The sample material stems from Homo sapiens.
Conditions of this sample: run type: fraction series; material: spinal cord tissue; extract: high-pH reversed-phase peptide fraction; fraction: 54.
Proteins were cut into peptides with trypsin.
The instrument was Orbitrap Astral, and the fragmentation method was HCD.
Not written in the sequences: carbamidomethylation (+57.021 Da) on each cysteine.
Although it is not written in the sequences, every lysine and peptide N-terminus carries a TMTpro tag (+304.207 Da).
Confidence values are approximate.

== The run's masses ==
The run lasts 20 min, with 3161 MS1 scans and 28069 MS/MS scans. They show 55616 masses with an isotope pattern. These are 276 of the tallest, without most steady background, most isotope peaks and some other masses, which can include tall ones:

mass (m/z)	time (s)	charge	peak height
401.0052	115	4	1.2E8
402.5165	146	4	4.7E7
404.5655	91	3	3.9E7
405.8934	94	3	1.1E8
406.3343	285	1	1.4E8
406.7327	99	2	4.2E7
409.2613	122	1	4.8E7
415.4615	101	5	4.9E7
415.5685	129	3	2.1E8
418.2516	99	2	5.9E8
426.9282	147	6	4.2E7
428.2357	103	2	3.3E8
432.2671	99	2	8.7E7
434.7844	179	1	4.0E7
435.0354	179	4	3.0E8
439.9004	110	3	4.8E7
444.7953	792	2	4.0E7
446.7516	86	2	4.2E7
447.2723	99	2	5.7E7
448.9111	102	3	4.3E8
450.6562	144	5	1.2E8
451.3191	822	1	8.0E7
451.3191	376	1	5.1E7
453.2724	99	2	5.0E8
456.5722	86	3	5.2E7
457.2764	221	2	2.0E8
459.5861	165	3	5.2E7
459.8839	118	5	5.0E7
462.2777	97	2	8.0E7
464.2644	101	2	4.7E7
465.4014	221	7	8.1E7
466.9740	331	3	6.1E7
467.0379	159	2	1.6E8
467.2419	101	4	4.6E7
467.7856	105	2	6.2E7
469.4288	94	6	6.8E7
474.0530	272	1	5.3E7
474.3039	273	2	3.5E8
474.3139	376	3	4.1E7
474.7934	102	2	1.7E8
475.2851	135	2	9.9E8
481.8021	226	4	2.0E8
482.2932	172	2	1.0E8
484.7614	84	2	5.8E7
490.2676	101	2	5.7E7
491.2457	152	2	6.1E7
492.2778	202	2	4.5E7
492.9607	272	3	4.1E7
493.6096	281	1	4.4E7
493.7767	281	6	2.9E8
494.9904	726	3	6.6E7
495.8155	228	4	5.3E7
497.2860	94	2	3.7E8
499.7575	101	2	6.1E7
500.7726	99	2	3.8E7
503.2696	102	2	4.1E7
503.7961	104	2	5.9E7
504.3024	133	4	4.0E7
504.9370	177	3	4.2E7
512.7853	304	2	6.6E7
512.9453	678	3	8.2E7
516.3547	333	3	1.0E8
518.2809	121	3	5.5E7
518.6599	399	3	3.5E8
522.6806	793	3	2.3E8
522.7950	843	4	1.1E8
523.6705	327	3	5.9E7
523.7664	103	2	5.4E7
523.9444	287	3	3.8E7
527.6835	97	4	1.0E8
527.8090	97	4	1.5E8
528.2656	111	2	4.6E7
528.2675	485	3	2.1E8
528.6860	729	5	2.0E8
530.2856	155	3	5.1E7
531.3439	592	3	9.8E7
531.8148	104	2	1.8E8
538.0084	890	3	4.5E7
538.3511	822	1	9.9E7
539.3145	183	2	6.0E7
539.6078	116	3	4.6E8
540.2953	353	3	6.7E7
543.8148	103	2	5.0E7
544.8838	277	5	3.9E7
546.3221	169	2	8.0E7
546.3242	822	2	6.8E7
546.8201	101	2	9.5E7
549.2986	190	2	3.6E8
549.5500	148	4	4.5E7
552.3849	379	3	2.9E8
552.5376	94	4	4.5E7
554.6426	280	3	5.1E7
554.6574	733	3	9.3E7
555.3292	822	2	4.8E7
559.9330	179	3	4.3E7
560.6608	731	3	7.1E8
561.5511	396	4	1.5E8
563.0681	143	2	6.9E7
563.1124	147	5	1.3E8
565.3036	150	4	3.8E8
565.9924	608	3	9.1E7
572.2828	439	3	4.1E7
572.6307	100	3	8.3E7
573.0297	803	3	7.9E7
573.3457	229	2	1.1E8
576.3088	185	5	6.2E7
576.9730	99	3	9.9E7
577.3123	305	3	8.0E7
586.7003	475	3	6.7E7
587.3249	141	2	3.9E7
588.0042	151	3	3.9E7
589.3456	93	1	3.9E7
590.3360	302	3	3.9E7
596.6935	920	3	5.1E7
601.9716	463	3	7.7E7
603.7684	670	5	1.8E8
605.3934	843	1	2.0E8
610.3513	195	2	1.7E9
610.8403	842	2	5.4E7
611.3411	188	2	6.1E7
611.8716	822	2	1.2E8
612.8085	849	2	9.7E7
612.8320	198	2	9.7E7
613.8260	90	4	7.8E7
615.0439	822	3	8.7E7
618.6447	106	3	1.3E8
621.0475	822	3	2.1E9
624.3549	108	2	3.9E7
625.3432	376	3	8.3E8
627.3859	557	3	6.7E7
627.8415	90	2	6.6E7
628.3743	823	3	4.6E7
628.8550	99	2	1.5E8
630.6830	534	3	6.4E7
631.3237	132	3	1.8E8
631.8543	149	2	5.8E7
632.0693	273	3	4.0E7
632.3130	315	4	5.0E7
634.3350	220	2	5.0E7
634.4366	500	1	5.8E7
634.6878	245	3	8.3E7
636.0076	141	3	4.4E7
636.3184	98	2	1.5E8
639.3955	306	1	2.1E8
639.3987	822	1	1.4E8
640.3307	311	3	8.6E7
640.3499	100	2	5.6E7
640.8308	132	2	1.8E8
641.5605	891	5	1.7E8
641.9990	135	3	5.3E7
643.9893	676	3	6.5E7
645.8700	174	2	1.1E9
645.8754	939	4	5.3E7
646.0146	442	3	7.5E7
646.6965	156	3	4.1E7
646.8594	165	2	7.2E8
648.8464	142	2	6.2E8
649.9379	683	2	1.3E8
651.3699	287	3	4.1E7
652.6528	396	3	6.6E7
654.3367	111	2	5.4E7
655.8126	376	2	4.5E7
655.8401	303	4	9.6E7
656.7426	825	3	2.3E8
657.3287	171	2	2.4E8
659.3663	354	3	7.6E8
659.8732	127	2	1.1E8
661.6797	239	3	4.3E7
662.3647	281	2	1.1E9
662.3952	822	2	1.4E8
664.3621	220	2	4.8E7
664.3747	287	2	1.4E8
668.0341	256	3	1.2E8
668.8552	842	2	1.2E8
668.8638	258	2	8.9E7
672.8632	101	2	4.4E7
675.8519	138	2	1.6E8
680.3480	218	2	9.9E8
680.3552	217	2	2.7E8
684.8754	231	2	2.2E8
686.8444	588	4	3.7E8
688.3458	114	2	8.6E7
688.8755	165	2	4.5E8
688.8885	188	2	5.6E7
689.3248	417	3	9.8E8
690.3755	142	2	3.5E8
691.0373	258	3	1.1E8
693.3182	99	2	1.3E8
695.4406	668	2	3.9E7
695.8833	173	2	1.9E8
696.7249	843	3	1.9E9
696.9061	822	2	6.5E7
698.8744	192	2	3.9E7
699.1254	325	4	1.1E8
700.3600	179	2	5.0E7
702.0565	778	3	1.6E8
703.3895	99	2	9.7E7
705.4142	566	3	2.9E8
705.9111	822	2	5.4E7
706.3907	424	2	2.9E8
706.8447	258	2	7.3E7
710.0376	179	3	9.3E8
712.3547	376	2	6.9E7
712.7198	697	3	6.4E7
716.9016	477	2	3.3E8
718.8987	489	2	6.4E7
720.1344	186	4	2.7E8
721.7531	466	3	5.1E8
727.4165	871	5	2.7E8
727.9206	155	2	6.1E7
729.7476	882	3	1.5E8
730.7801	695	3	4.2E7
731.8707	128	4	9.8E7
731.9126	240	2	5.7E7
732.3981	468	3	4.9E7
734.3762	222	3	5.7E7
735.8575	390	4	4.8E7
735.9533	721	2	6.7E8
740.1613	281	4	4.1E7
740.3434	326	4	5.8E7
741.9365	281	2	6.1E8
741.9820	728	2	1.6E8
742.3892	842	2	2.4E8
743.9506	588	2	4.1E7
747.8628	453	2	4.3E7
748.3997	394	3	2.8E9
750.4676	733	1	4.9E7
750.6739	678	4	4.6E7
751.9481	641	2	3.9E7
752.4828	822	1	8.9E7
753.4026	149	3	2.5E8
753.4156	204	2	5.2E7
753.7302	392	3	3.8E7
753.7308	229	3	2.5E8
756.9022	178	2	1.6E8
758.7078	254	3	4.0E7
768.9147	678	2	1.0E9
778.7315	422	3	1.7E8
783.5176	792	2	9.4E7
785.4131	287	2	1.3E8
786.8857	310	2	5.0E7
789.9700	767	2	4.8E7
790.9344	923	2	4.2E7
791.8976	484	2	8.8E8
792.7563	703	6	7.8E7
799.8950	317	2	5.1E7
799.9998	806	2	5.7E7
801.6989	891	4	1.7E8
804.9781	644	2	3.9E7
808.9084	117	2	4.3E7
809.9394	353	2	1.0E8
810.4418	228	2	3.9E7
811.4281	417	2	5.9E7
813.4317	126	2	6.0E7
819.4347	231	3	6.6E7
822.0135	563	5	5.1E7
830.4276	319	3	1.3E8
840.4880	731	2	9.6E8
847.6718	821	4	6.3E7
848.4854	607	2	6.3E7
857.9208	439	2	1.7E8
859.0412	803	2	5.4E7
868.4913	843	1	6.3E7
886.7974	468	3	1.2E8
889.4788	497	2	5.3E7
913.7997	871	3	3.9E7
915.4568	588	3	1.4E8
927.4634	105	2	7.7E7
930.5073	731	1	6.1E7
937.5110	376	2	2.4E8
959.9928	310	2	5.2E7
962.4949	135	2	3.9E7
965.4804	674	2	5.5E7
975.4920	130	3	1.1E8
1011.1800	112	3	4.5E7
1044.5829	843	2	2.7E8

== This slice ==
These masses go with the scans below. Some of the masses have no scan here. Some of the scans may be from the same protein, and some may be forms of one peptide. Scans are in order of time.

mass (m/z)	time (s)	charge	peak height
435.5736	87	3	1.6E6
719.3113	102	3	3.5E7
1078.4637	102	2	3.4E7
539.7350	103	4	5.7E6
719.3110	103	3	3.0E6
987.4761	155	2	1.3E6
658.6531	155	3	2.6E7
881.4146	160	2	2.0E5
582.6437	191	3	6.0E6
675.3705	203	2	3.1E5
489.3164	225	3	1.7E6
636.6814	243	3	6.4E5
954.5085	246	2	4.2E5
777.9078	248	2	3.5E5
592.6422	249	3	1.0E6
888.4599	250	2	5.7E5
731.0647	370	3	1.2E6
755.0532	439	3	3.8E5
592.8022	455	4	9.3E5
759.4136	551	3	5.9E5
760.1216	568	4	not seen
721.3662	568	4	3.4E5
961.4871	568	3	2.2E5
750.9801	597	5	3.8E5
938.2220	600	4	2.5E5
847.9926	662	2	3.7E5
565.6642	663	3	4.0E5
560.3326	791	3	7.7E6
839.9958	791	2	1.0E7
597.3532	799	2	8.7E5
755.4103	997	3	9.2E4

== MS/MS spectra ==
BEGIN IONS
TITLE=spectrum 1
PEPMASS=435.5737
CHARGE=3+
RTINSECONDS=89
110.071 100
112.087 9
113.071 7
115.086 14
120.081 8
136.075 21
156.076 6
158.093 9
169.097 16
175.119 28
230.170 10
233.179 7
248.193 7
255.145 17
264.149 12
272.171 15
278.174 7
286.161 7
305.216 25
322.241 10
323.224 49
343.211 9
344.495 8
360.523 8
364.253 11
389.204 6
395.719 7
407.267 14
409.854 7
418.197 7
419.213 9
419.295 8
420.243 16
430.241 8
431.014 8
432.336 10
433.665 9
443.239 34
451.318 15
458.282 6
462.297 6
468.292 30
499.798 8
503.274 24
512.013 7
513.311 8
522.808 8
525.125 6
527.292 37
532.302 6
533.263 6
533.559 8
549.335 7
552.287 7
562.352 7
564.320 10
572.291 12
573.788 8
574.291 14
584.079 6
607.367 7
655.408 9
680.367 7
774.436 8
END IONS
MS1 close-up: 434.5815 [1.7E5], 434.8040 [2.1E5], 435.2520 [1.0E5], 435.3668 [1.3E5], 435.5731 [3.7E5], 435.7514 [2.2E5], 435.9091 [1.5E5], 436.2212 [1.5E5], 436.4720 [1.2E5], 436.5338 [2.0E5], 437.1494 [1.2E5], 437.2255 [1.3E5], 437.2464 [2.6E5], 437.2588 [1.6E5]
Fragment ions:
m/z 175.119: y1
m/z 272.171: y2
m/z 468.292: y4
m/z 443.239: y7++
m/z 420.243: b1
m/z 419.213: b4++
m/z 158.093: y1-NH3
m/z 255.145: y2-NH3
m/z 607.367: y5-NH3
m/z 112.087: imm. R-NH3
m/z 305.216: whole tag
Suggested sequence: DCTRPVPR - 0.95
Protein: A disintegrin and metalloproteinase with thrombospondin motifs 4 (ADAMTS4, O75173)

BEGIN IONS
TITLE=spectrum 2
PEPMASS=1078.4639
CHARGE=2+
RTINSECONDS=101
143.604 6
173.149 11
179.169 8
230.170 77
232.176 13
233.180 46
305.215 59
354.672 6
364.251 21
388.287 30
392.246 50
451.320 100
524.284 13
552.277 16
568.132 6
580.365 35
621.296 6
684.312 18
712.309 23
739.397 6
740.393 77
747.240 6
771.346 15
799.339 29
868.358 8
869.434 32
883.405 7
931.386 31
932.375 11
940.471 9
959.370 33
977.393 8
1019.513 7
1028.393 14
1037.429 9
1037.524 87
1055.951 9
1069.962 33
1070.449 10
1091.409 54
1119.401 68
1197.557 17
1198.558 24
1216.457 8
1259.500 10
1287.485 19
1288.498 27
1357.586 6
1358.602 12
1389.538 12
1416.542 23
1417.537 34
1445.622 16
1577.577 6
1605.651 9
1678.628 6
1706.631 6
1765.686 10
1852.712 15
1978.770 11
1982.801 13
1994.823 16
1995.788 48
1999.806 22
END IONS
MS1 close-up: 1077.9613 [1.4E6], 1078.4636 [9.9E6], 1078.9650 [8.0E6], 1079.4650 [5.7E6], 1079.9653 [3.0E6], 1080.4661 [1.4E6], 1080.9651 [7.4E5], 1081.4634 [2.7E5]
Fragment ions:
m/z 451.320: y1
m/z 580.365: y2
m/z 740.393: y3
m/z 869.434: y4
m/z 940.471: y5
m/z 1037.524: y6
m/z 1197.557: y7
m/z 1357.586: y8
m/z 392.246: b1
m/z 552.277: b2
m/z 712.309: b3
m/z 799.339: b4
m/z 959.370: b5
m/z 1119.401: b6
m/z 1216.457: b7
m/z 1287.485: b8
m/z 1416.542: b9
m/z 1019.513: y6-H2O
m/z 364.251: a1
m/z 524.284: a2
m/z 684.312: a3
m/z 771.346: a4
m/z 1091.409: a6
m/z 1259.500: a8
m/z 568.132: int CCSC
m/z 305.215: whole tag
m/z 1198.558: y7 isotope
m/z 1288.498: b8 isotope
m/z 1417.537: b9 isotope
Suggested sequence: SCCSCCPAECEK - 0.99
Protein: Metallothionein-3 (MT3, P25713)

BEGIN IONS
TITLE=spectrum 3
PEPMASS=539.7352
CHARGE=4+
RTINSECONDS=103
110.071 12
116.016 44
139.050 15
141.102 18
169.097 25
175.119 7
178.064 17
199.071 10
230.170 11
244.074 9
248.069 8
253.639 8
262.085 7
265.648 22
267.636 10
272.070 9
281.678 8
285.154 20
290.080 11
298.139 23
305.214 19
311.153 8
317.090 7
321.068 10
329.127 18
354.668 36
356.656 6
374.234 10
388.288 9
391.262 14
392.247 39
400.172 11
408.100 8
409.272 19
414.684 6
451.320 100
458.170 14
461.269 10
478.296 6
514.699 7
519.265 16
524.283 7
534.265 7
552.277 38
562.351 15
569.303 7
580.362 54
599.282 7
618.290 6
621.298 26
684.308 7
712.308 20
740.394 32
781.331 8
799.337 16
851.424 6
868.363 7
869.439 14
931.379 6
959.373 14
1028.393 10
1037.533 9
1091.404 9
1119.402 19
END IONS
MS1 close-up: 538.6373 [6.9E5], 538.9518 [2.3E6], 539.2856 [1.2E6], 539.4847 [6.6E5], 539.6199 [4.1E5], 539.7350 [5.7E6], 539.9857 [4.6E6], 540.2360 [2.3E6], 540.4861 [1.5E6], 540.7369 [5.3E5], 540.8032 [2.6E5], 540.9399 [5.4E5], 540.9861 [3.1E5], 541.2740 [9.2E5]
Same neutral mass as scan 2, in a different charge state and at about the same time. The peaks in common include scan 2's b4, b5, b6, y1, y2, y3, y4 and y6.
Fragment ions:
m/z 451.320: y1
m/z 580.362: y2
m/z 740.394: y3
m/z 869.439: y4
m/z 1037.533: y6
m/z 519.265: y6++
m/z 599.282: y7++
m/z 392.247: b1
m/z 552.277: b2
m/z 712.308: b3
m/z 799.337: b4
m/z 959.373: b5
m/z 1119.402: b6
m/z 562.351: y2-H2O
m/z 281.678: y2-H2O++
m/z 851.424: y4-H2O
m/z 534.265: b2-H2O
m/z 781.331: b4-H2O
m/z 524.283: a2
m/z 684.308: a3
m/z 931.379: a5
m/z 1091.404: a6
m/z 141.102: int PA-CO
m/z 169.097: int PA
m/z 248.069: int CS
m/z 262.085: int EC-CO
m/z 272.070: int EC-H2O
m/z 290.080: int EC
m/z 298.139: int PAE
m/z 321.068: int CC
m/z 329.127: int CPA
m/z 408.100: int CCS
m/z 458.170: int CPAE
m/z 305.214: whole tag
Suggested sequence: SCCSCCPAECEK - 0.99
Protein: Metallothionein-3 (MT3, P25713)

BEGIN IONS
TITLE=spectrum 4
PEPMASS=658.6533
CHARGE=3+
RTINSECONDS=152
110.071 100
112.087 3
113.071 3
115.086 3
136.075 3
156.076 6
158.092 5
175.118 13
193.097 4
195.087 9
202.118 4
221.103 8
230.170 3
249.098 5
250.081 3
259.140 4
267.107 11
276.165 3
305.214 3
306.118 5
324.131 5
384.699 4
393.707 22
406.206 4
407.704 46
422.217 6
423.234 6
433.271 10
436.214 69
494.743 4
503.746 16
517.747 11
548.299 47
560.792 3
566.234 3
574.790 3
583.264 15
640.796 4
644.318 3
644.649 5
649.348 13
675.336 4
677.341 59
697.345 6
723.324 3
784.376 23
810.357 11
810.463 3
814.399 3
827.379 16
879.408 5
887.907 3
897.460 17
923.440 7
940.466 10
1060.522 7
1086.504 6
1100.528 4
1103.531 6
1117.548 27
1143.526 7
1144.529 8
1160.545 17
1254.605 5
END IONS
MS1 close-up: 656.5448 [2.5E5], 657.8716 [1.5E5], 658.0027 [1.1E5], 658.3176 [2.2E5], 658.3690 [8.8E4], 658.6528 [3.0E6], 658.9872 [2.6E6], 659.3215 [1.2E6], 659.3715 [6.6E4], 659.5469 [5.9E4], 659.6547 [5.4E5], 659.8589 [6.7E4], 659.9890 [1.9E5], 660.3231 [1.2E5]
Fragment ions:
m/z 175.118: y1
m/z 276.165: y2
m/z 423.234: y3
m/z 583.264: y4
m/z 827.379: y6
m/z 940.466: y7
m/z 1103.531: y8
m/z 1160.545: y9
m/z 433.271: b1
m/z 548.299: b2
m/z 677.341: b3
m/z 814.399: b4
m/z 407.704: b4++
m/z 436.214: b5++
m/z 517.747: b6++
m/z 158.092: y1-NH3
m/z 259.140: y2-NH3
m/z 406.206: y3-NH3
m/z 566.234: y4-NH3
m/z 723.324: y5-NH3
m/z 810.357: y6-NH3
m/z 923.440: y7-NH3
m/z 1086.504: y8-NH3
m/z 1143.526: y9-NH3
m/z 640.796: y10-NH3++
m/z 649.348: a3
m/z 195.087: int HG
m/z 249.098: int EH-H2O
m/z 267.107: int EH
m/z 306.118: int EHG-H2O
m/z 324.131: int EHG
m/z 110.071: imm. H
m/z 112.087: imm. R-NH3
m/z 136.075: imm. Y
m/z 305.214: whole tag
m/z 1144.529: y9-NH3 isotope
Suggested sequence: QDEHGYISR[Deamidated]CFTR - 0.90
Protein: Heat shock protein beta-1 (HSPB1, P04792)

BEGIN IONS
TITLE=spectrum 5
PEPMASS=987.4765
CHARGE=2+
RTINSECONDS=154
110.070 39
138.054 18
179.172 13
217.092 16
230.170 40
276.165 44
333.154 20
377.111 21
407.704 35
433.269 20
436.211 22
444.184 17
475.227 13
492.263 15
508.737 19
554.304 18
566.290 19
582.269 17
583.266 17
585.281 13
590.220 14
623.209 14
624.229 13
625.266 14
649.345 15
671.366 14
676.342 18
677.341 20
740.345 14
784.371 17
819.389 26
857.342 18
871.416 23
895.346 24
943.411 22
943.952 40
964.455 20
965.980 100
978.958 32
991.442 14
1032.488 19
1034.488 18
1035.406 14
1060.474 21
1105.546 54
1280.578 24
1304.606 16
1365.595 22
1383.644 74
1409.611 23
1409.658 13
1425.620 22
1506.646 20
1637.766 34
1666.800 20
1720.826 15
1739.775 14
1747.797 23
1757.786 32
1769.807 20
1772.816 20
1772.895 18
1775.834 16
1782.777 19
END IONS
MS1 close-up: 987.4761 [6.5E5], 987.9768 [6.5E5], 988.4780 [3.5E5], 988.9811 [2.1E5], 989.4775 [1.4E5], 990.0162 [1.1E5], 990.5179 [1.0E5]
Same neutral mass as scan 4, at another charge and at about the same time. Shared peaks include scan 4's b1, b3, y2 and y4.
Fragment ions:
m/z 276.165: y2
m/z 583.266: y4
m/z 740.345: y5
m/z 433.269: b1
m/z 677.341: b3
m/z 871.416: b5
m/z 1034.488: b6
m/z 1280.578: y10-NH3
m/z 1409.611: y11-NH3
m/z 508.737: b6-H2O++
m/z 1782.777: b12-NH3
m/z 649.345: a3
m/z 978.958: precursor-NH3++
m/z 110.070: imm. H
Suggested sequence: QDEHGYISR[Deamidated]CFTR - 0.85
Protein: Heat shock protein beta-1 (HSPB1, P04792)

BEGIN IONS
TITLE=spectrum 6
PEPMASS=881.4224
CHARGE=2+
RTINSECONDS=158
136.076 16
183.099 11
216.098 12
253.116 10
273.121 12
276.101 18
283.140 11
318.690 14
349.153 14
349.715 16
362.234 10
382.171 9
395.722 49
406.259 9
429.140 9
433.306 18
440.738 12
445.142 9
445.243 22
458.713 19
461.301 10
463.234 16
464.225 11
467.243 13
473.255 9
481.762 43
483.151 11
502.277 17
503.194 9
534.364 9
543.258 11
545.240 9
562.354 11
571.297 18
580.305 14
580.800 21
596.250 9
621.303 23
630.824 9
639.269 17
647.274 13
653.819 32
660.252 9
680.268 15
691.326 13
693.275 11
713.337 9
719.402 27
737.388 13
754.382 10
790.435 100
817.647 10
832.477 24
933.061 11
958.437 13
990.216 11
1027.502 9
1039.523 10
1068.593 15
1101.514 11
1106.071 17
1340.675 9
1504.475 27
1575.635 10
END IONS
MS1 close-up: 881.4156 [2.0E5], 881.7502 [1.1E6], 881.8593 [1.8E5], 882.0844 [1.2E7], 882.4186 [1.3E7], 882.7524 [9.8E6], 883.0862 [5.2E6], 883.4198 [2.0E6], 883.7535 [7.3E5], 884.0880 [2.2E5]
Fragment ions:
m/z 253.116: y2
m/z 362.234: b1
m/z 461.301: b2
m/z 719.402: b5
m/z 790.435: b6
m/z 433.306: a2
m/z 136.076: imm. Y
Suggested sequence: GVGSNAATSQM[Oxidation]AGGYA - 0.90
Protein: Plasmolipin (PLLP, Q9Y342)

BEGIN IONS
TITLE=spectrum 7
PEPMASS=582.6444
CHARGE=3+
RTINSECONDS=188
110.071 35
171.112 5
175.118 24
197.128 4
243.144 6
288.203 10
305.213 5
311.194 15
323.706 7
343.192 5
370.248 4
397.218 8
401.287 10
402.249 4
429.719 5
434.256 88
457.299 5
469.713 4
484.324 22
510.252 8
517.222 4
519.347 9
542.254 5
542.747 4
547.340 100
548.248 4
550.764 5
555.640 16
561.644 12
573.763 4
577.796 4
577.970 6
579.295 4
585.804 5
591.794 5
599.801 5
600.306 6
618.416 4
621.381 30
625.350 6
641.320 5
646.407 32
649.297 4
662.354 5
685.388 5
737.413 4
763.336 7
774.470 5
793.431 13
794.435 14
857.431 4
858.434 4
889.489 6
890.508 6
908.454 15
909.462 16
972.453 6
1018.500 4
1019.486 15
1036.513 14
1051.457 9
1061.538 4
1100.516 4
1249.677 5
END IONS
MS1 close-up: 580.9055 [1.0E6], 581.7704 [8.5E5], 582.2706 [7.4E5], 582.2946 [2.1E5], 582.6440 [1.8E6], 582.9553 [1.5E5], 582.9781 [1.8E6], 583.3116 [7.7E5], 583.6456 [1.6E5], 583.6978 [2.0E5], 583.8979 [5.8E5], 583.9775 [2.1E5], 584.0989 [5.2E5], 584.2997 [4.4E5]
Fragment ions:
m/z 175.118: y1
m/z 288.203: y2
m/z 401.287: y3
m/z 685.388: y5
m/z 343.192: y5++
m/z 857.431: y7
m/z 972.453: y8
m/z 1100.516: y9
m/z 550.764: y9++
m/z 600.306: y10++
m/z 434.256: b1
m/z 547.340: b2
m/z 646.407: b3
m/z 774.470: b4
m/z 889.489: b5
m/z 1061.538: b7
m/z 599.801: b8++
m/z 484.324: y4-CH4SO
m/z 621.381: y5-CH4SO
m/z 311.194: y5-CH4SO++
m/z 793.431: y7-CH4SO
m/z 908.454: y8-CH4SO
m/z 1036.513: y9-CH4SO
m/z 542.254: y9-NH3++
m/z 519.347: a2
m/z 618.416: a3
m/z 110.071: imm. H
m/z 305.213: whole tag
m/z 858.434: y7 isotope
m/z 909.462: y8-CH4SO isotope
Suggested sequence: EIVQDGDHM[Oxidation]IIR - 0.99
Protein: Retinol-binding protein 1 (RBP1, P09455)

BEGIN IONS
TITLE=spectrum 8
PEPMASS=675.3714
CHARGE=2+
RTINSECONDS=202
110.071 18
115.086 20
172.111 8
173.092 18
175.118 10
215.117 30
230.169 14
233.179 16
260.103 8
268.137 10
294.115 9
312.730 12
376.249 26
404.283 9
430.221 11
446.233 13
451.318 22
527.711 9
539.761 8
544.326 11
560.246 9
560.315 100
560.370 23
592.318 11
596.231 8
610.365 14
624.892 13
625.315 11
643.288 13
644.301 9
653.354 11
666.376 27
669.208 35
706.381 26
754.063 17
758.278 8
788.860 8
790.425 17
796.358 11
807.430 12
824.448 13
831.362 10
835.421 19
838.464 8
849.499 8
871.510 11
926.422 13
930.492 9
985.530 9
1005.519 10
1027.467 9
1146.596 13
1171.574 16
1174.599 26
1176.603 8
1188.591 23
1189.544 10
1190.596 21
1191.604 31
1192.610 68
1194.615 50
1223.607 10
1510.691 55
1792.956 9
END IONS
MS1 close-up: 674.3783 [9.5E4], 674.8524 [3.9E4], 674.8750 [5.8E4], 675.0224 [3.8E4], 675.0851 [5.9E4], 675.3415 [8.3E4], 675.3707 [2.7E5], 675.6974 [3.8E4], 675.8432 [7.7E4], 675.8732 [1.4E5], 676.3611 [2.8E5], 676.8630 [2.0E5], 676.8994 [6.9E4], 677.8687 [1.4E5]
Fragment ions:
m/z 175.118: y1
m/z 560.315: y6
m/z 376.249: b1
m/z 560.370: b3
m/z 790.425: b5
m/z 1005.519: b8
m/z 215.117: y2-NH3
Suggested sequence: AALDDGSALGR - 0.98
Protein: Thymidine phosphorylase (TYMP, P19971)

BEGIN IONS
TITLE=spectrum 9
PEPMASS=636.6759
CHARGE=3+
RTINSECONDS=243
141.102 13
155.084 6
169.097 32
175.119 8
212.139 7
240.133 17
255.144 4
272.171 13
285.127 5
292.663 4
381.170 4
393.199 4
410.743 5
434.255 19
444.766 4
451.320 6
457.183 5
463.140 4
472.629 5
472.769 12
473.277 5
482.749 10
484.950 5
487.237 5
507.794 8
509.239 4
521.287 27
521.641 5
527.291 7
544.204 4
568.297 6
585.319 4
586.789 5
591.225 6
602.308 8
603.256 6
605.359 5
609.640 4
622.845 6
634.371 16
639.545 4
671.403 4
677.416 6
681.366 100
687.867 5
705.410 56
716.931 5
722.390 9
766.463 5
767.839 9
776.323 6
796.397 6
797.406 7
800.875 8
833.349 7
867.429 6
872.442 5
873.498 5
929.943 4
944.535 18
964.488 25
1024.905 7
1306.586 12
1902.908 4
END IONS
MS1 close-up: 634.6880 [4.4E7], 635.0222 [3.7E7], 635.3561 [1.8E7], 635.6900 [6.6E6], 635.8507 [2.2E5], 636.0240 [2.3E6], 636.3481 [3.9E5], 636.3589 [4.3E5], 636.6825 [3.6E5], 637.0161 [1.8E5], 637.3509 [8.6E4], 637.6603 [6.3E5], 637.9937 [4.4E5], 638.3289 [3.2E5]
Fragment ions:
m/z 175.119: y1
m/z 272.171: y2
m/z 527.291: y5
m/z 292.663: y6++
m/z 681.366: y7
m/z 796.397: y8
m/z 867.429: y9
m/z 964.488: y10
m/z 482.749: y10++
m/z 602.308: y13++
m/z 434.255: b1
m/z 521.287: b2
m/z 634.371: b3
m/z 705.410: b4
m/z 873.498: b6
m/z 944.535: b7
m/z 255.144: y2-NH3
m/z 677.416: a4
m/z 141.102: int AP-CO
m/z 169.097: int AP
m/z 240.133: int APA
Suggested sequence: ESLAPAAPADPGPASPR - 0.99
Protein: N-terminal EF-hand calcium-binding protein 2 (NECAB2, Q7Z6G3)

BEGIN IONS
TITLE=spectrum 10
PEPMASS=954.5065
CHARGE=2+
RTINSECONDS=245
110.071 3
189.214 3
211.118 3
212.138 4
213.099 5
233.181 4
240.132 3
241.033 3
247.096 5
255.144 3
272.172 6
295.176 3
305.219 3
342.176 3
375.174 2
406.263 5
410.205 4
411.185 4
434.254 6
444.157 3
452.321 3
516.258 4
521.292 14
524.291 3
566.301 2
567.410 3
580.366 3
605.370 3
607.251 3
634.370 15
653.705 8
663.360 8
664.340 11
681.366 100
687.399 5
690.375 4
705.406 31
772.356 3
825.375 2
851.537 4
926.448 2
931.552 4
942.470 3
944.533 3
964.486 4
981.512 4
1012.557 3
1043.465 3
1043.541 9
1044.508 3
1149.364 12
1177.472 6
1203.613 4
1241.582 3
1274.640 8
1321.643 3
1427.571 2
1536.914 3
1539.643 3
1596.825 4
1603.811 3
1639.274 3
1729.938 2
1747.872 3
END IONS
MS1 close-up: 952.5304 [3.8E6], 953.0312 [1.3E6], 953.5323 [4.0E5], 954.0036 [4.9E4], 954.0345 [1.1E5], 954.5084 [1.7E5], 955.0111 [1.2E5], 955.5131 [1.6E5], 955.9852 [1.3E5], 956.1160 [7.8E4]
The same neutral mass as scan 9, in a different charge state and at about the same time. Recurring here: scan 9's b1, b2, b3, b4, b7, y2, y7 and y10.
Fragment ions:
m/z 272.172: y2
m/z 681.366: y7
m/z 964.486: y10
m/z 1203.613: y13
m/z 1274.640: y14
m/z 434.254: b1
m/z 521.292: b2
m/z 634.370: b3
m/z 705.406: b4
m/z 944.533: b7
m/z 255.144: y2-NH3
m/z 342.176: y3-NH3
m/z 566.301: y6-H2O
m/z 663.360: y7-H2O
m/z 664.340: y7-NH3
m/z 687.399: b4-H2O
m/z 406.263: a1
m/z 240.132: int APA
Suggested sequence: ESLAPAAPADPGPASPR - 0.90
Protein: N-terminal EF-hand calcium-binding protein 2 (NECAB2, Q7Z6G3)

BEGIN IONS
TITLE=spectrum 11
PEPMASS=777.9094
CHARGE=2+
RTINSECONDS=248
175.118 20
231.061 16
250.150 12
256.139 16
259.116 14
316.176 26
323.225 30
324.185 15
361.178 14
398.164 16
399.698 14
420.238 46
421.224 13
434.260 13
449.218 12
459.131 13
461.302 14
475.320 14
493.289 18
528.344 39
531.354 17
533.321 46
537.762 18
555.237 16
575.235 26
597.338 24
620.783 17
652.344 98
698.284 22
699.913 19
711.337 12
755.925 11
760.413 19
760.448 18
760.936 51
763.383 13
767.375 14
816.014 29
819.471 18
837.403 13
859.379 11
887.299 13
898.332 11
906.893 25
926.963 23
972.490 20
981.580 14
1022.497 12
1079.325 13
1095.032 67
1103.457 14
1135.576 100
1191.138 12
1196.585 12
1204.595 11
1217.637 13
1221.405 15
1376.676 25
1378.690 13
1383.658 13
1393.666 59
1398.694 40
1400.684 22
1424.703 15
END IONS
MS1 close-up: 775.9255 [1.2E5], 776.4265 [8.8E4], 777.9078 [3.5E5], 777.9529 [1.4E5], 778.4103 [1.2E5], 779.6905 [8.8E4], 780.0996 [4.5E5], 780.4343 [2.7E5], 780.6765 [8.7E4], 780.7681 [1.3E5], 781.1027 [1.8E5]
Fragment ions:
m/z 175.118: y1
m/z 652.344: y5
m/z 767.375: y6
m/z 1022.497: y9
m/z 1135.576: y10
m/z 420.238: b1
m/z 533.321: b2
m/z 1217.637: b9
m/z 449.218: y3-NH3
m/z 972.490: b7-H2O
Suggested sequence: DLPSADSVQYR - 0.70
Protein: Nuclear pore complex protein Nup205 (NUP205, Q92621), if the peptide is right

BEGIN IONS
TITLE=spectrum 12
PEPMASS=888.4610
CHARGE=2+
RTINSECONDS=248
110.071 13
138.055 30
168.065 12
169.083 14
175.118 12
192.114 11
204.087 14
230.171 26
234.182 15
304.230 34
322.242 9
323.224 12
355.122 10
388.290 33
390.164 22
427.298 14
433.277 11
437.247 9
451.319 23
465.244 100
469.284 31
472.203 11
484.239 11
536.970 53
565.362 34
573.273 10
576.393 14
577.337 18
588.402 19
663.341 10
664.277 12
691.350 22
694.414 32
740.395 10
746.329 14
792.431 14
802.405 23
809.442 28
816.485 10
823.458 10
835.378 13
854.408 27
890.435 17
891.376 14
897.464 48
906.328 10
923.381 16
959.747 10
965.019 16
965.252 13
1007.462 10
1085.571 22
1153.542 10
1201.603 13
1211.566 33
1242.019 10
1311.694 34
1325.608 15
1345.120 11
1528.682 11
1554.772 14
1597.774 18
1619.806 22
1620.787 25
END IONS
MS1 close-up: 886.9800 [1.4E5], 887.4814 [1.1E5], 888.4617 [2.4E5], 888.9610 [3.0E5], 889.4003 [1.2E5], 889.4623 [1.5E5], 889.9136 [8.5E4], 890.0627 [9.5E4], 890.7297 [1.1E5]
Fragment ions:
m/z 451.319: y1
m/z 565.362: y2
m/z 694.414: y3
m/z 809.442: y4
m/z 1085.571: y6
m/z 1311.694: y8
m/z 465.244: b1
m/z 691.350: b3
m/z 854.408: b4
m/z 1211.566: b7
m/z 1325.608: b8
m/z 437.247: a1
m/z 663.341: a3
m/z 472.203: int LDEN
Suggested sequence: CPEYLDENK - 0.99
Protein: Intermembrane lipid transfer protein VPS13A (VPS13A, Q96RL7)

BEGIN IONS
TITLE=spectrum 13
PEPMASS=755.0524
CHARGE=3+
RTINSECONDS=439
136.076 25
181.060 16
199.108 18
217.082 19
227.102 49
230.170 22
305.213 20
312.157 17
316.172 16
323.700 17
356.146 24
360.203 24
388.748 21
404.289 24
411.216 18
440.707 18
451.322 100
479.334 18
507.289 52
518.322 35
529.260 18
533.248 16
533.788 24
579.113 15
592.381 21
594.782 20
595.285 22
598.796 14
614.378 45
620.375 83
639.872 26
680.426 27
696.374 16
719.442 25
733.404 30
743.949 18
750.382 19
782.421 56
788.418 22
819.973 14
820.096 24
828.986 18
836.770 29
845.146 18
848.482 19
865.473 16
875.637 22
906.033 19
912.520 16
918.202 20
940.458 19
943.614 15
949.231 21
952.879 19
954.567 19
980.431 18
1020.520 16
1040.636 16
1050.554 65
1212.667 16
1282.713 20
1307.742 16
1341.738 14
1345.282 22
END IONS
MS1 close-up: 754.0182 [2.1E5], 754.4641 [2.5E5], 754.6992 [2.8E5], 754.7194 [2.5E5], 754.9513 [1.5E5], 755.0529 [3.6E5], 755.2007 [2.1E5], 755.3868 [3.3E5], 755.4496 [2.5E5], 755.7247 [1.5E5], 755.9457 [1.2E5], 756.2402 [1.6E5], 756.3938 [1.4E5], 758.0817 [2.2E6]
Fragment ions:
m/z 451.322: y1
m/z 614.378: y2
m/z 507.289: b2
m/z 620.375: b3
m/z 719.442: b4
m/z 848.482: b5
m/z 1050.554: b7
m/z 592.381: a3
m/z 356.146: int PEE
m/z 136.076: imm. Y
m/z 305.213: whole tag
Suggested sequence: MAIVESDPEEENYK via the M+1 peak - 0.95
Protein: Intermembrane lipid transfer protein VPS13A (VPS13A, Q96RL7)

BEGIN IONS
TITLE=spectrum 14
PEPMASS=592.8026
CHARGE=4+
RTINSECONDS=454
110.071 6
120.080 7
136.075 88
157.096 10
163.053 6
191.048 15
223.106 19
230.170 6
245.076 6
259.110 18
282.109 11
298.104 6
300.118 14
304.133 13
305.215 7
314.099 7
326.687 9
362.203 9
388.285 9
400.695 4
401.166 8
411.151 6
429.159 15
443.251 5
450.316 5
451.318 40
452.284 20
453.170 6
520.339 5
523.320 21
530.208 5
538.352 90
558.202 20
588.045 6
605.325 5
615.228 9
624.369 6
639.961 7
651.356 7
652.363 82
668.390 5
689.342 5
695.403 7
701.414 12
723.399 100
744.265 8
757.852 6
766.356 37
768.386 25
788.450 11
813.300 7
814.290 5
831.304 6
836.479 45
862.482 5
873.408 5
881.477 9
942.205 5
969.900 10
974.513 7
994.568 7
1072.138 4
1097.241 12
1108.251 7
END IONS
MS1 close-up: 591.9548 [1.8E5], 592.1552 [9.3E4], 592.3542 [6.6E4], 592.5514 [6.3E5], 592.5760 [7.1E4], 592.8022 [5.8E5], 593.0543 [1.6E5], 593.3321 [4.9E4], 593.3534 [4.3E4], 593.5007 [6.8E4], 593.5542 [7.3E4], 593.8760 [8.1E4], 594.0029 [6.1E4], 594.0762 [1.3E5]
Fragment ions:
m/z 451.318: y1
m/z 538.352: y2
m/z 701.414: y3
m/z 788.450: y4
m/z 974.513: y6
m/z 766.356: y11++
m/z 452.284: b1
m/z 523.320: b2
m/z 652.363: b3
m/z 723.399: b4
m/z 836.479: b5
m/z 520.339: y2-H2O
m/z 757.852: y11-NH3++
m/z 624.369: a3
m/z 695.403: a4
m/z 588.045: precursor-H2O++++
m/z 245.076: int DE
m/z 282.109: int PSD-H2O
m/z 300.118: int PSD
m/z 429.159: int PSDE
m/z 558.202: int PSDEE
m/z 615.228: int PSDEEG
m/z 120.080: imm. F
m/z 136.075: imm. Y
m/z 305.215: whole tag
Suggested sequence: FAEALPSDEEGESYSK via the M+1 peak - 0.99
Protein: Proenkephalin-A (PENK, P01210)

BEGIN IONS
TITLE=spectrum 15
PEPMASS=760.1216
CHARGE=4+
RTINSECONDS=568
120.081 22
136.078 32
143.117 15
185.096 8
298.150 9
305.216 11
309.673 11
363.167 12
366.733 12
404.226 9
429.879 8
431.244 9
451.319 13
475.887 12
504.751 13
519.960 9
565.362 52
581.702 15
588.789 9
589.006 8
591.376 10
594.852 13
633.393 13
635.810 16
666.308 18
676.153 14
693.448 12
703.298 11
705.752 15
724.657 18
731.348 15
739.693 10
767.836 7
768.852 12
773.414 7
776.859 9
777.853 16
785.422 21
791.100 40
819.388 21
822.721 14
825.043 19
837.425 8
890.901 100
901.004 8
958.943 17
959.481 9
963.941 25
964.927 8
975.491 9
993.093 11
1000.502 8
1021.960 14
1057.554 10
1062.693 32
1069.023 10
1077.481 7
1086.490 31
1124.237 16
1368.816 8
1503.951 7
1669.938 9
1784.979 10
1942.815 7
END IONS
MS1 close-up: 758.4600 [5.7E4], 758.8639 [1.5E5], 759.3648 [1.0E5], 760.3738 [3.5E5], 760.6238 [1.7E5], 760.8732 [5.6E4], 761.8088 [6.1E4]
Fragment ions:
m/z 451.319: y1
m/z 565.362: y2
m/z 431.244: b5++
m/z 588.789: b8++
m/z 776.859: b11++
m/z 890.901: b13++
m/z 1021.960: b15++
m/z 1086.490: b16++
m/z 767.836: b11-H2O++
m/z 1077.481: b16-H2O++
m/z 136.078: imm. Y
m/z 305.216: whole tag
Suggested sequence: LRGDDEEGECSIDYVEMAVNK - 0.90
Protein: Cytosolic 10-formyltetrahydrofolate dehydrogenase (ALDH1L1, O75891)

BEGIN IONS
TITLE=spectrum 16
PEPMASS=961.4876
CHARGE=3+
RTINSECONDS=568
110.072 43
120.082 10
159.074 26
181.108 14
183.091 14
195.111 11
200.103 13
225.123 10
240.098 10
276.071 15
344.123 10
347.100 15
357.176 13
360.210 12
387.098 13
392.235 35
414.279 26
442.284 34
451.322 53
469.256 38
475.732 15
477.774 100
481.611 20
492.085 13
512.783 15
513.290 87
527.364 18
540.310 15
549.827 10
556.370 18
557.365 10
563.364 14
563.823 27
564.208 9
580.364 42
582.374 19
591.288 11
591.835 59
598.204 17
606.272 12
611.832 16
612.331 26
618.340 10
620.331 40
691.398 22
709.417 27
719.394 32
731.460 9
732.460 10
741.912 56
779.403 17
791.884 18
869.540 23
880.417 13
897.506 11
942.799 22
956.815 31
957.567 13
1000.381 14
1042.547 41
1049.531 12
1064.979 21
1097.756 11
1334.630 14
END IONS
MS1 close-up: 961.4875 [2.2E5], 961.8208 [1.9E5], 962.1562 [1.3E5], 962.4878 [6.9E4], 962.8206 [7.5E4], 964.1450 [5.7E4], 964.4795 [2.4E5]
Fragment ions:
m/z 451.322: y1
m/z 580.364: y2
m/z 709.417: y3
m/z 1042.547: y6
m/z 392.235: b4++
m/z 477.774: b6++
m/z 513.290: b7++
m/z 620.331: b9++
m/z 691.398: y3-H2O
m/z 469.256: b6-NH3++
m/z 611.832: b9-NH3++
m/z 414.279: a1
m/z 527.364: a2
m/z 200.103: int QA
m/z 357.176: int DLQ
m/z 110.072: imm. H
m/z 120.082: imm. F
Suggested sequence: HILDGNAVDLQAECDAFEEK - 0.85
Protein: Glucosamine-6-phosphate deaminase 1 (GNPDA1, P46926)

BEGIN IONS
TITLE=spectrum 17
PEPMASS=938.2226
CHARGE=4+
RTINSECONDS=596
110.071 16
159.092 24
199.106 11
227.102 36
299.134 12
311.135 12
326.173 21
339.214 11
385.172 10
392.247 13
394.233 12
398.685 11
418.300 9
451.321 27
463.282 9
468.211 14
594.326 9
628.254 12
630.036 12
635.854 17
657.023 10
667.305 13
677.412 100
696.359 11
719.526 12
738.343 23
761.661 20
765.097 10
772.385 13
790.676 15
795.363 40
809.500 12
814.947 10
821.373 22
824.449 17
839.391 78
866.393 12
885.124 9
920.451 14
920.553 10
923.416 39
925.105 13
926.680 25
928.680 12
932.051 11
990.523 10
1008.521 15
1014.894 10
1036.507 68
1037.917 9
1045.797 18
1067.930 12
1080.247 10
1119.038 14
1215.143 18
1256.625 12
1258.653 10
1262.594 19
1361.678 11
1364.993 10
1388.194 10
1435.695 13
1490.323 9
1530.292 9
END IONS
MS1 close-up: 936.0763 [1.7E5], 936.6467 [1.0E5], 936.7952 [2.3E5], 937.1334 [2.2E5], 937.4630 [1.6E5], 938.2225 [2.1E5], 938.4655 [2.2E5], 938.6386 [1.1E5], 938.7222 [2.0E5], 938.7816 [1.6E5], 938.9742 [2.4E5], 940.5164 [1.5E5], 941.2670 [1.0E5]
Fragment ions:
m/z 451.321: y1
m/z 677.412: y3
m/z 339.214: y3++
m/z 392.247: b1
m/z 667.305: b3
m/z 795.363: b5
m/z 866.393: b6
m/z 923.416: b7
m/z 1036.507: b8
m/z 1262.594: b10
m/z 1361.678: b11
m/z 394.233: y4-H2O++
m/z 814.947: y13-H2O++
m/z 326.173: int PEV
m/z 385.172: int PAES
m/z 468.211: int PPGSE
Suggested sequence: SCDGAAGLPEVPAESSSSPPGSEVASLTQPEK - 0.90
Protein: KN motif and ankyrin repeat domain-containing protein 2 (KANK2, Q63ZY3)

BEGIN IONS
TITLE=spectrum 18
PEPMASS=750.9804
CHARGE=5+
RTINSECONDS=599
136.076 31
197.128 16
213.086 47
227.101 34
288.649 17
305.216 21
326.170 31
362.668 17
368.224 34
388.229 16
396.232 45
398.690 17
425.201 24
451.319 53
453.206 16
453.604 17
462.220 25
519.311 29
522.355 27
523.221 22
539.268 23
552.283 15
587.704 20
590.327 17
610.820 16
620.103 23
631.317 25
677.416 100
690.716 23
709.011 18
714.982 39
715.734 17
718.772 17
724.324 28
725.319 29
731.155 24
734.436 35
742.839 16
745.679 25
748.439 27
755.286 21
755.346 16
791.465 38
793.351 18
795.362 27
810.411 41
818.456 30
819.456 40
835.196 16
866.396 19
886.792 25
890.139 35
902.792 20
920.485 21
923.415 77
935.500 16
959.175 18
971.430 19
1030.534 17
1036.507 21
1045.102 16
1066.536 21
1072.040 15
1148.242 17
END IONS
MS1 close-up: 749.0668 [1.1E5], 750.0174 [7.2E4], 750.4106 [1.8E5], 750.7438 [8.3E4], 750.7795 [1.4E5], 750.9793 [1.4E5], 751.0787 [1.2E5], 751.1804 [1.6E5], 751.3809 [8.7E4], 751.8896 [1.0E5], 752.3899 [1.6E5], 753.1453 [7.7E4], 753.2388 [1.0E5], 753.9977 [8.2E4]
Fragment ions:
m/z 451.319: y1
m/z 677.416: y3
m/z 552.283: b2
m/z 724.324: b4
m/z 795.362: b5
m/z 866.396: b6
m/z 923.415: b7
m/z 1036.507: b8
m/z 326.170: int PEV
m/z 305.216: whole tag
Suggested sequence: SCDGAAGLPEVPAESSSSPPGSEVASLTQPEK via the M+1 peak - 0.90
Protein: KN motif and ankyrin repeat domain-containing protein 2 (KANK2, Q63ZY3)

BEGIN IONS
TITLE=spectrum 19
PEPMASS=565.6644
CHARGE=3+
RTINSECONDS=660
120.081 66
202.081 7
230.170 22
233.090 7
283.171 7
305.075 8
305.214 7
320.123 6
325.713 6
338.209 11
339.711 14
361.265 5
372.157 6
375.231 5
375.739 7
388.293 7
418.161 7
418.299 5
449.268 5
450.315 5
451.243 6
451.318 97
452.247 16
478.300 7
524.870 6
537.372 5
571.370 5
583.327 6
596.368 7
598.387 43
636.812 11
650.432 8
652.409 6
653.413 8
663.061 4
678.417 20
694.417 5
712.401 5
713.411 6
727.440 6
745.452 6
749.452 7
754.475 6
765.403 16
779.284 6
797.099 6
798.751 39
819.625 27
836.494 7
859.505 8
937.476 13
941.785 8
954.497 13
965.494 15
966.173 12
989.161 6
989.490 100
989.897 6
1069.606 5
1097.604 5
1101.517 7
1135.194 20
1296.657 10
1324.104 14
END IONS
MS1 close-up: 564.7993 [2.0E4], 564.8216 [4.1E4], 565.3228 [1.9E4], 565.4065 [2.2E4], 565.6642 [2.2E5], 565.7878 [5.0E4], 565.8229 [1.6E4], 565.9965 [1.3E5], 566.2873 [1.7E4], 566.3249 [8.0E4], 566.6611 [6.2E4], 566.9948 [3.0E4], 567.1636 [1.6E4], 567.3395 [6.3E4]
Fragment ions:
m/z 451.318: y1
m/z 598.387: y2
m/z 745.452: y3
m/z 859.505: y4
m/z 452.247: b1
m/z 678.417: b3
m/z 749.452: b4
m/z 836.494: b5
m/z 1097.604: b7
m/z 727.440: y3-H2O
m/z 650.432: a3
m/z 1069.606: a7
m/z 120.081: imm. F
m/z 305.214: whole tag
Suggested sequence: M[Oxidation]ILASNFFK - 0.99
Protein: Cytosolic 10-formyltetrahydrofolate dehydrogenase (ALDH1L1, O75891)

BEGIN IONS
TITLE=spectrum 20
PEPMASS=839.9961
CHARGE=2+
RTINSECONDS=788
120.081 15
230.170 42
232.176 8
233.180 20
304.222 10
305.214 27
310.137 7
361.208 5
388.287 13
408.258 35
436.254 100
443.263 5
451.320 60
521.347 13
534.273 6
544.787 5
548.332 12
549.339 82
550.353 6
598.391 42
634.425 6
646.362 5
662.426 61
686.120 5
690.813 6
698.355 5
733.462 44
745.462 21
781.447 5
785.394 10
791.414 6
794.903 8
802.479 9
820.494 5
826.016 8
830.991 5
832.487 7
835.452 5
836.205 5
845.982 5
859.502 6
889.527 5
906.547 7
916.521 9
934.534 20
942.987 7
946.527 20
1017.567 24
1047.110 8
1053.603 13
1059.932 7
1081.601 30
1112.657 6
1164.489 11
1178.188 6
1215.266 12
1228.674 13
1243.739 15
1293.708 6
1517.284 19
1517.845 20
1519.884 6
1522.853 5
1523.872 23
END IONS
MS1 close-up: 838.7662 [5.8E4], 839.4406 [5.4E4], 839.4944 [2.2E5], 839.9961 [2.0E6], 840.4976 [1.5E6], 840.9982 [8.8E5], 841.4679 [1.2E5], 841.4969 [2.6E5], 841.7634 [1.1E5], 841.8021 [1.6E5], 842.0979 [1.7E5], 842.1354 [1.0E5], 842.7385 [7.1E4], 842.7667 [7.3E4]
Against scan 19, this peptide measures about 15.99 Da lighter. Recurring here: that scan's y1, y2, y3 and y4. Moved by the same mass: scan 19's b1 to 436.254, b3 to 662.426, b4 to 733.462, b5 to 820.494, b7 to 1081.601.
Fragment ions:
m/z 451.320: y1
m/z 598.391: y2
m/z 745.462: y3
m/z 859.502: y4
m/z 946.527: y5
m/z 1017.567: y6
m/z 1243.739: y8
m/z 436.254: b1
m/z 549.339: b2
m/z 662.426: b3
m/z 733.462: b4
m/z 820.494: b5
m/z 934.534: b6
m/z 1081.601: b7
m/z 1228.674: b8
m/z 1112.657: y7-H2O
m/z 802.479: b5-H2O
m/z 916.521: b6-H2O
m/z 408.258: a1
m/z 521.347: a2
m/z 634.425: a3
m/z 906.547: a6
m/z 1053.603: a7
m/z 830.991: precursor-H2O++
m/z 120.081: imm. F
m/z 305.214: whole tag
Suggested sequence: MILASNFFK - 0.99
Protein: Cytosolic 10-formyltetrahydrofolate dehydrogenase (ALDH1L1, O75891)

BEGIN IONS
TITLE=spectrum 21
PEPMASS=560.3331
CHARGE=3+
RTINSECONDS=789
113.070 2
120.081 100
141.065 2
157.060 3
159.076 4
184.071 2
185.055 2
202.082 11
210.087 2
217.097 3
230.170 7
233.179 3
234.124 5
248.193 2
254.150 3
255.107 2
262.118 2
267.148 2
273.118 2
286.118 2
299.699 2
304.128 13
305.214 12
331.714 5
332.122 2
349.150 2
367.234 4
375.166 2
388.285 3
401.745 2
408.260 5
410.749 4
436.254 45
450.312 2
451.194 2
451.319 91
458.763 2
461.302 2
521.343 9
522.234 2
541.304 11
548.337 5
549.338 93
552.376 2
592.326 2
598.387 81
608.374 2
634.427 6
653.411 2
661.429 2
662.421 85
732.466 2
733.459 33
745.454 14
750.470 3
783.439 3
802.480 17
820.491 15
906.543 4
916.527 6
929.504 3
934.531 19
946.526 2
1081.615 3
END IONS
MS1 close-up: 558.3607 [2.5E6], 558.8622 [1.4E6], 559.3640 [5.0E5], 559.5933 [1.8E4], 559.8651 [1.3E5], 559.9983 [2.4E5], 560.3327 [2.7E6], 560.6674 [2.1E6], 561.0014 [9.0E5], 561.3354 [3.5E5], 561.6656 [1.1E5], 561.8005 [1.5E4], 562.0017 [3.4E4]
Same neutral mass as scan 20, in a different charge state and at about the same time. The peaks in common include that scan's b3, b4, b5, b6, y1, y2, y3 and y5.
Fragment ions:
m/z 451.319: y1
m/z 598.387: y2
m/z 299.699: y2++
m/z 745.454: y3
m/z 946.526: y5
m/z 436.254: b1
m/z 549.338: b2
m/z 662.421: b3
m/z 733.459: b4
m/z 820.491: b5
m/z 934.531: b6
m/z 929.504: y5-NH3
m/z 802.480: b5-H2O
m/z 916.527: b6-H2O
m/z 408.260: a1
m/z 521.343: a2
m/z 634.427: a3
m/z 906.543: a6
m/z 141.065: int AS-H2O
m/z 159.076: int AS
m/z 184.071: int SN-H2O
m/z 202.082: int SN
m/z 234.124: int NF-CO
m/z 255.107: int ASN-H2O
m/z 262.118: int NF
m/z 273.118: int ASN
m/z 349.150: int SNF
m/z 120.081: imm. F
m/z 305.214: whole tag
Suggested sequence: MILASNFFK - 0.99
Protein: Cytosolic 10-formyltetrahydrofolate dehydrogenase (ALDH1L1, O75891)

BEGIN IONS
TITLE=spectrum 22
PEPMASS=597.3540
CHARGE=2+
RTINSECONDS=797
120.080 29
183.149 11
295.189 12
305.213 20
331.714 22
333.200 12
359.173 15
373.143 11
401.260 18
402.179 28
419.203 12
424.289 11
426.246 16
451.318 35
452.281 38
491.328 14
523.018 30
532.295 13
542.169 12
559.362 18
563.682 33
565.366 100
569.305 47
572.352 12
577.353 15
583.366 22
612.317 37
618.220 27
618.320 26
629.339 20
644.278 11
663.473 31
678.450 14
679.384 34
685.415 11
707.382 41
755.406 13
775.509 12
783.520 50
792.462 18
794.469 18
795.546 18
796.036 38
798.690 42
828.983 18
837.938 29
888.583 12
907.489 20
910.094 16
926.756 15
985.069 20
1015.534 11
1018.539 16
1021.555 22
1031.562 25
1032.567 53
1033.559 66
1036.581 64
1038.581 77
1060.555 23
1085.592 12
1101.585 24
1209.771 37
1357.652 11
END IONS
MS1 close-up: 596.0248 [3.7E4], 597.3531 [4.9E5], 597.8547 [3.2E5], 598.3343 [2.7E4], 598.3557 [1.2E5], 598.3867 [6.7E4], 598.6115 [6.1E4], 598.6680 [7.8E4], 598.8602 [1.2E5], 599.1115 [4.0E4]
Fragment ions:
m/z 419.203: y3
m/z 629.339: y5
m/z 452.281: b1
m/z 565.366: b2
m/z 775.509: b4
m/z 402.179: y3-NH3
m/z 612.317: y5-NH3
m/z 424.289: a1
m/z 120.080: imm. F
m/z 305.213: whole tag
Suggested sequence: FLPLFD[Dehydrated]R - 0.85
Protein: 10 kDa heat shock protein, mitochondrial (HSPE1, P61604)

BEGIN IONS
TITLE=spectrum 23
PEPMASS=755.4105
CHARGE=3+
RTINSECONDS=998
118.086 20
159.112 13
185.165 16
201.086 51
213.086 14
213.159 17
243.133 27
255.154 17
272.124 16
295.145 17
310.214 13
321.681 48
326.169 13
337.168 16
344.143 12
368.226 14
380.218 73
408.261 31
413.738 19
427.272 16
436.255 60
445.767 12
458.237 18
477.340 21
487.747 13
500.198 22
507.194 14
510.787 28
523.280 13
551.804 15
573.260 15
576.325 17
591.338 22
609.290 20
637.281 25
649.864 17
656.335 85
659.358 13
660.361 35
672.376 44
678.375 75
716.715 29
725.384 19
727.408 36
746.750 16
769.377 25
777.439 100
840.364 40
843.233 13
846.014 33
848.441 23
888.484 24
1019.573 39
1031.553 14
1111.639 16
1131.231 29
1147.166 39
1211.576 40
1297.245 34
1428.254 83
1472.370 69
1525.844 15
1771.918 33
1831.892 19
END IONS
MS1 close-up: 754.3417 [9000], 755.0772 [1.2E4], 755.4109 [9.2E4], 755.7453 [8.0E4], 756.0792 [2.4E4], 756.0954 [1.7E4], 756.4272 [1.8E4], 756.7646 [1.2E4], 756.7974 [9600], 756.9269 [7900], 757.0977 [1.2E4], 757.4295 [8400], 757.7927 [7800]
Fragment ions:
m/z 118.086: y1
m/z 591.338: b4
m/z 678.375: b5
m/z 777.439: b6
m/z 1019.573: b8
m/z 660.361: b5-H2O
Suggested sequence: GAASSVLELTEAELVTAEAV - 0.85
Protein: Cytosolic 10-formyltetrahydrofolate dehydrogenase (ALDH1L1, O75891)

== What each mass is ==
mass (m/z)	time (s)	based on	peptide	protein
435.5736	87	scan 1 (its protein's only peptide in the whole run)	DCTRPVPR	ADAMTS4 (rests on one peptide)
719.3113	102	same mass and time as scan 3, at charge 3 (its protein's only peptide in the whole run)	SCCSCCPAECEK	MT3 (rests on one peptide)
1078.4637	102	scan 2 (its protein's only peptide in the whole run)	SCCSCCPAECEK	MT3 (rests on one peptide)
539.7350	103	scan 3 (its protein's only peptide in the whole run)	SCCSCCPAECEK	MT3 (rests on one peptide)
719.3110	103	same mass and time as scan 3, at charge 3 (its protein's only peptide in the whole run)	SCCSCCPAECEK	MT3 (rests on one peptide)
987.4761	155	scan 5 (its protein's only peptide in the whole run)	QDEHGYISR[Deamidated]CFTR	HSPB1 (rests on one peptide)
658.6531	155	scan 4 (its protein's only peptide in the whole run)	QDEHGYISR[Deamidated]CFTR	HSPB1 (rests on one peptide)
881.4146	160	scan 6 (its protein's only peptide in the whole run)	GVGSNAATSQM[Oxidation]AGGYA	PLLP (rests on one peptide)
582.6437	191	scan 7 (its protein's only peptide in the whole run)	EIVQDGDHM[Oxidation]IIR	RBP1 (rests on one peptide)
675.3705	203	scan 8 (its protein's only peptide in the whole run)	AALDDGSALGR	TYMP (rests on one peptide)
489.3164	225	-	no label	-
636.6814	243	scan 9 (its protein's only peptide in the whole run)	ESLAPAAPADPGPASPR	NECAB2 (rests on one peptide)
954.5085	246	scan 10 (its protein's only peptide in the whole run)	ESLAPAAPADPGPASPR	NECAB2 (rests on one peptide)
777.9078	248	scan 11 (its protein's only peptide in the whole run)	DLPSADSVQYR (uncertain)	NUP205, if the peptide is right (rests on one peptide)
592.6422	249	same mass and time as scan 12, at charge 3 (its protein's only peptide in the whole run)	CPEYLDENK	VPS13A (rests on one peptide)
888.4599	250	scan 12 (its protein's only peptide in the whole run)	CPEYLDENK	VPS13A (rests on one peptide)
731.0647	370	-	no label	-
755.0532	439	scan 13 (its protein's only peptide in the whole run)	MAIVESDPEEENYK via the M+1 peak	VPS13A (rests on one peptide)
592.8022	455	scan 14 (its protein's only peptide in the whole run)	FAEALPSDEEGESYSK via the M+1 peak	PENK (rests on one peptide)
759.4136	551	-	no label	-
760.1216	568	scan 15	LRGDDEEGECSIDYVEMAVNK	ALDH1L1
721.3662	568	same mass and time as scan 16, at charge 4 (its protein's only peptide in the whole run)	HILDGNAVDLQAECDAFEEK	GNPDA1 (rests on one peptide)
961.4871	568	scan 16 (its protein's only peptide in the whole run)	HILDGNAVDLQAECDAFEEK	GNPDA1 (rests on one peptide)
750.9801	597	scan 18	SCDGAAGLPEVPAESSSSPPGSEVASLTQPEK via the M+1 peak	KANK2
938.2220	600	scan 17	SCDGAAGLPEVPAESSSSPPGSEVASLTQPEK	KANK2
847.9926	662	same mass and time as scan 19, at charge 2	M[Oxidation]ILASNFFK	ALDH1L1
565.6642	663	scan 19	M[Oxidation]ILASNFFK	ALDH1L1
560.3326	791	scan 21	MILASNFFK	ALDH1L1
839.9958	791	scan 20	MILASNFFK	ALDH1L1
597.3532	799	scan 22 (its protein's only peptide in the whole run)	FLPLFD[Dehydrated]R	HSPE1 (rests on one peptide)
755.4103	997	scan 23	GAASSVLELTEAELVTAEAV	ALDH1L1

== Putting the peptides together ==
- Scans 12 and 13: 2 peptides of Intermembrane lipid transfer protein VPS13A (VPS13A, Q96RL7). These scans cover residues 937-945 and 1812-1825 of its 3174 residues.
- Scans 15, 19, 20, 21 and 23: 3 peptides of Cytosolic 10-formyltetrahydrofolate dehydrogenase (ALDH1L1, O75891). These scans cover residues 299-327 and 395-415 of its 902 residues.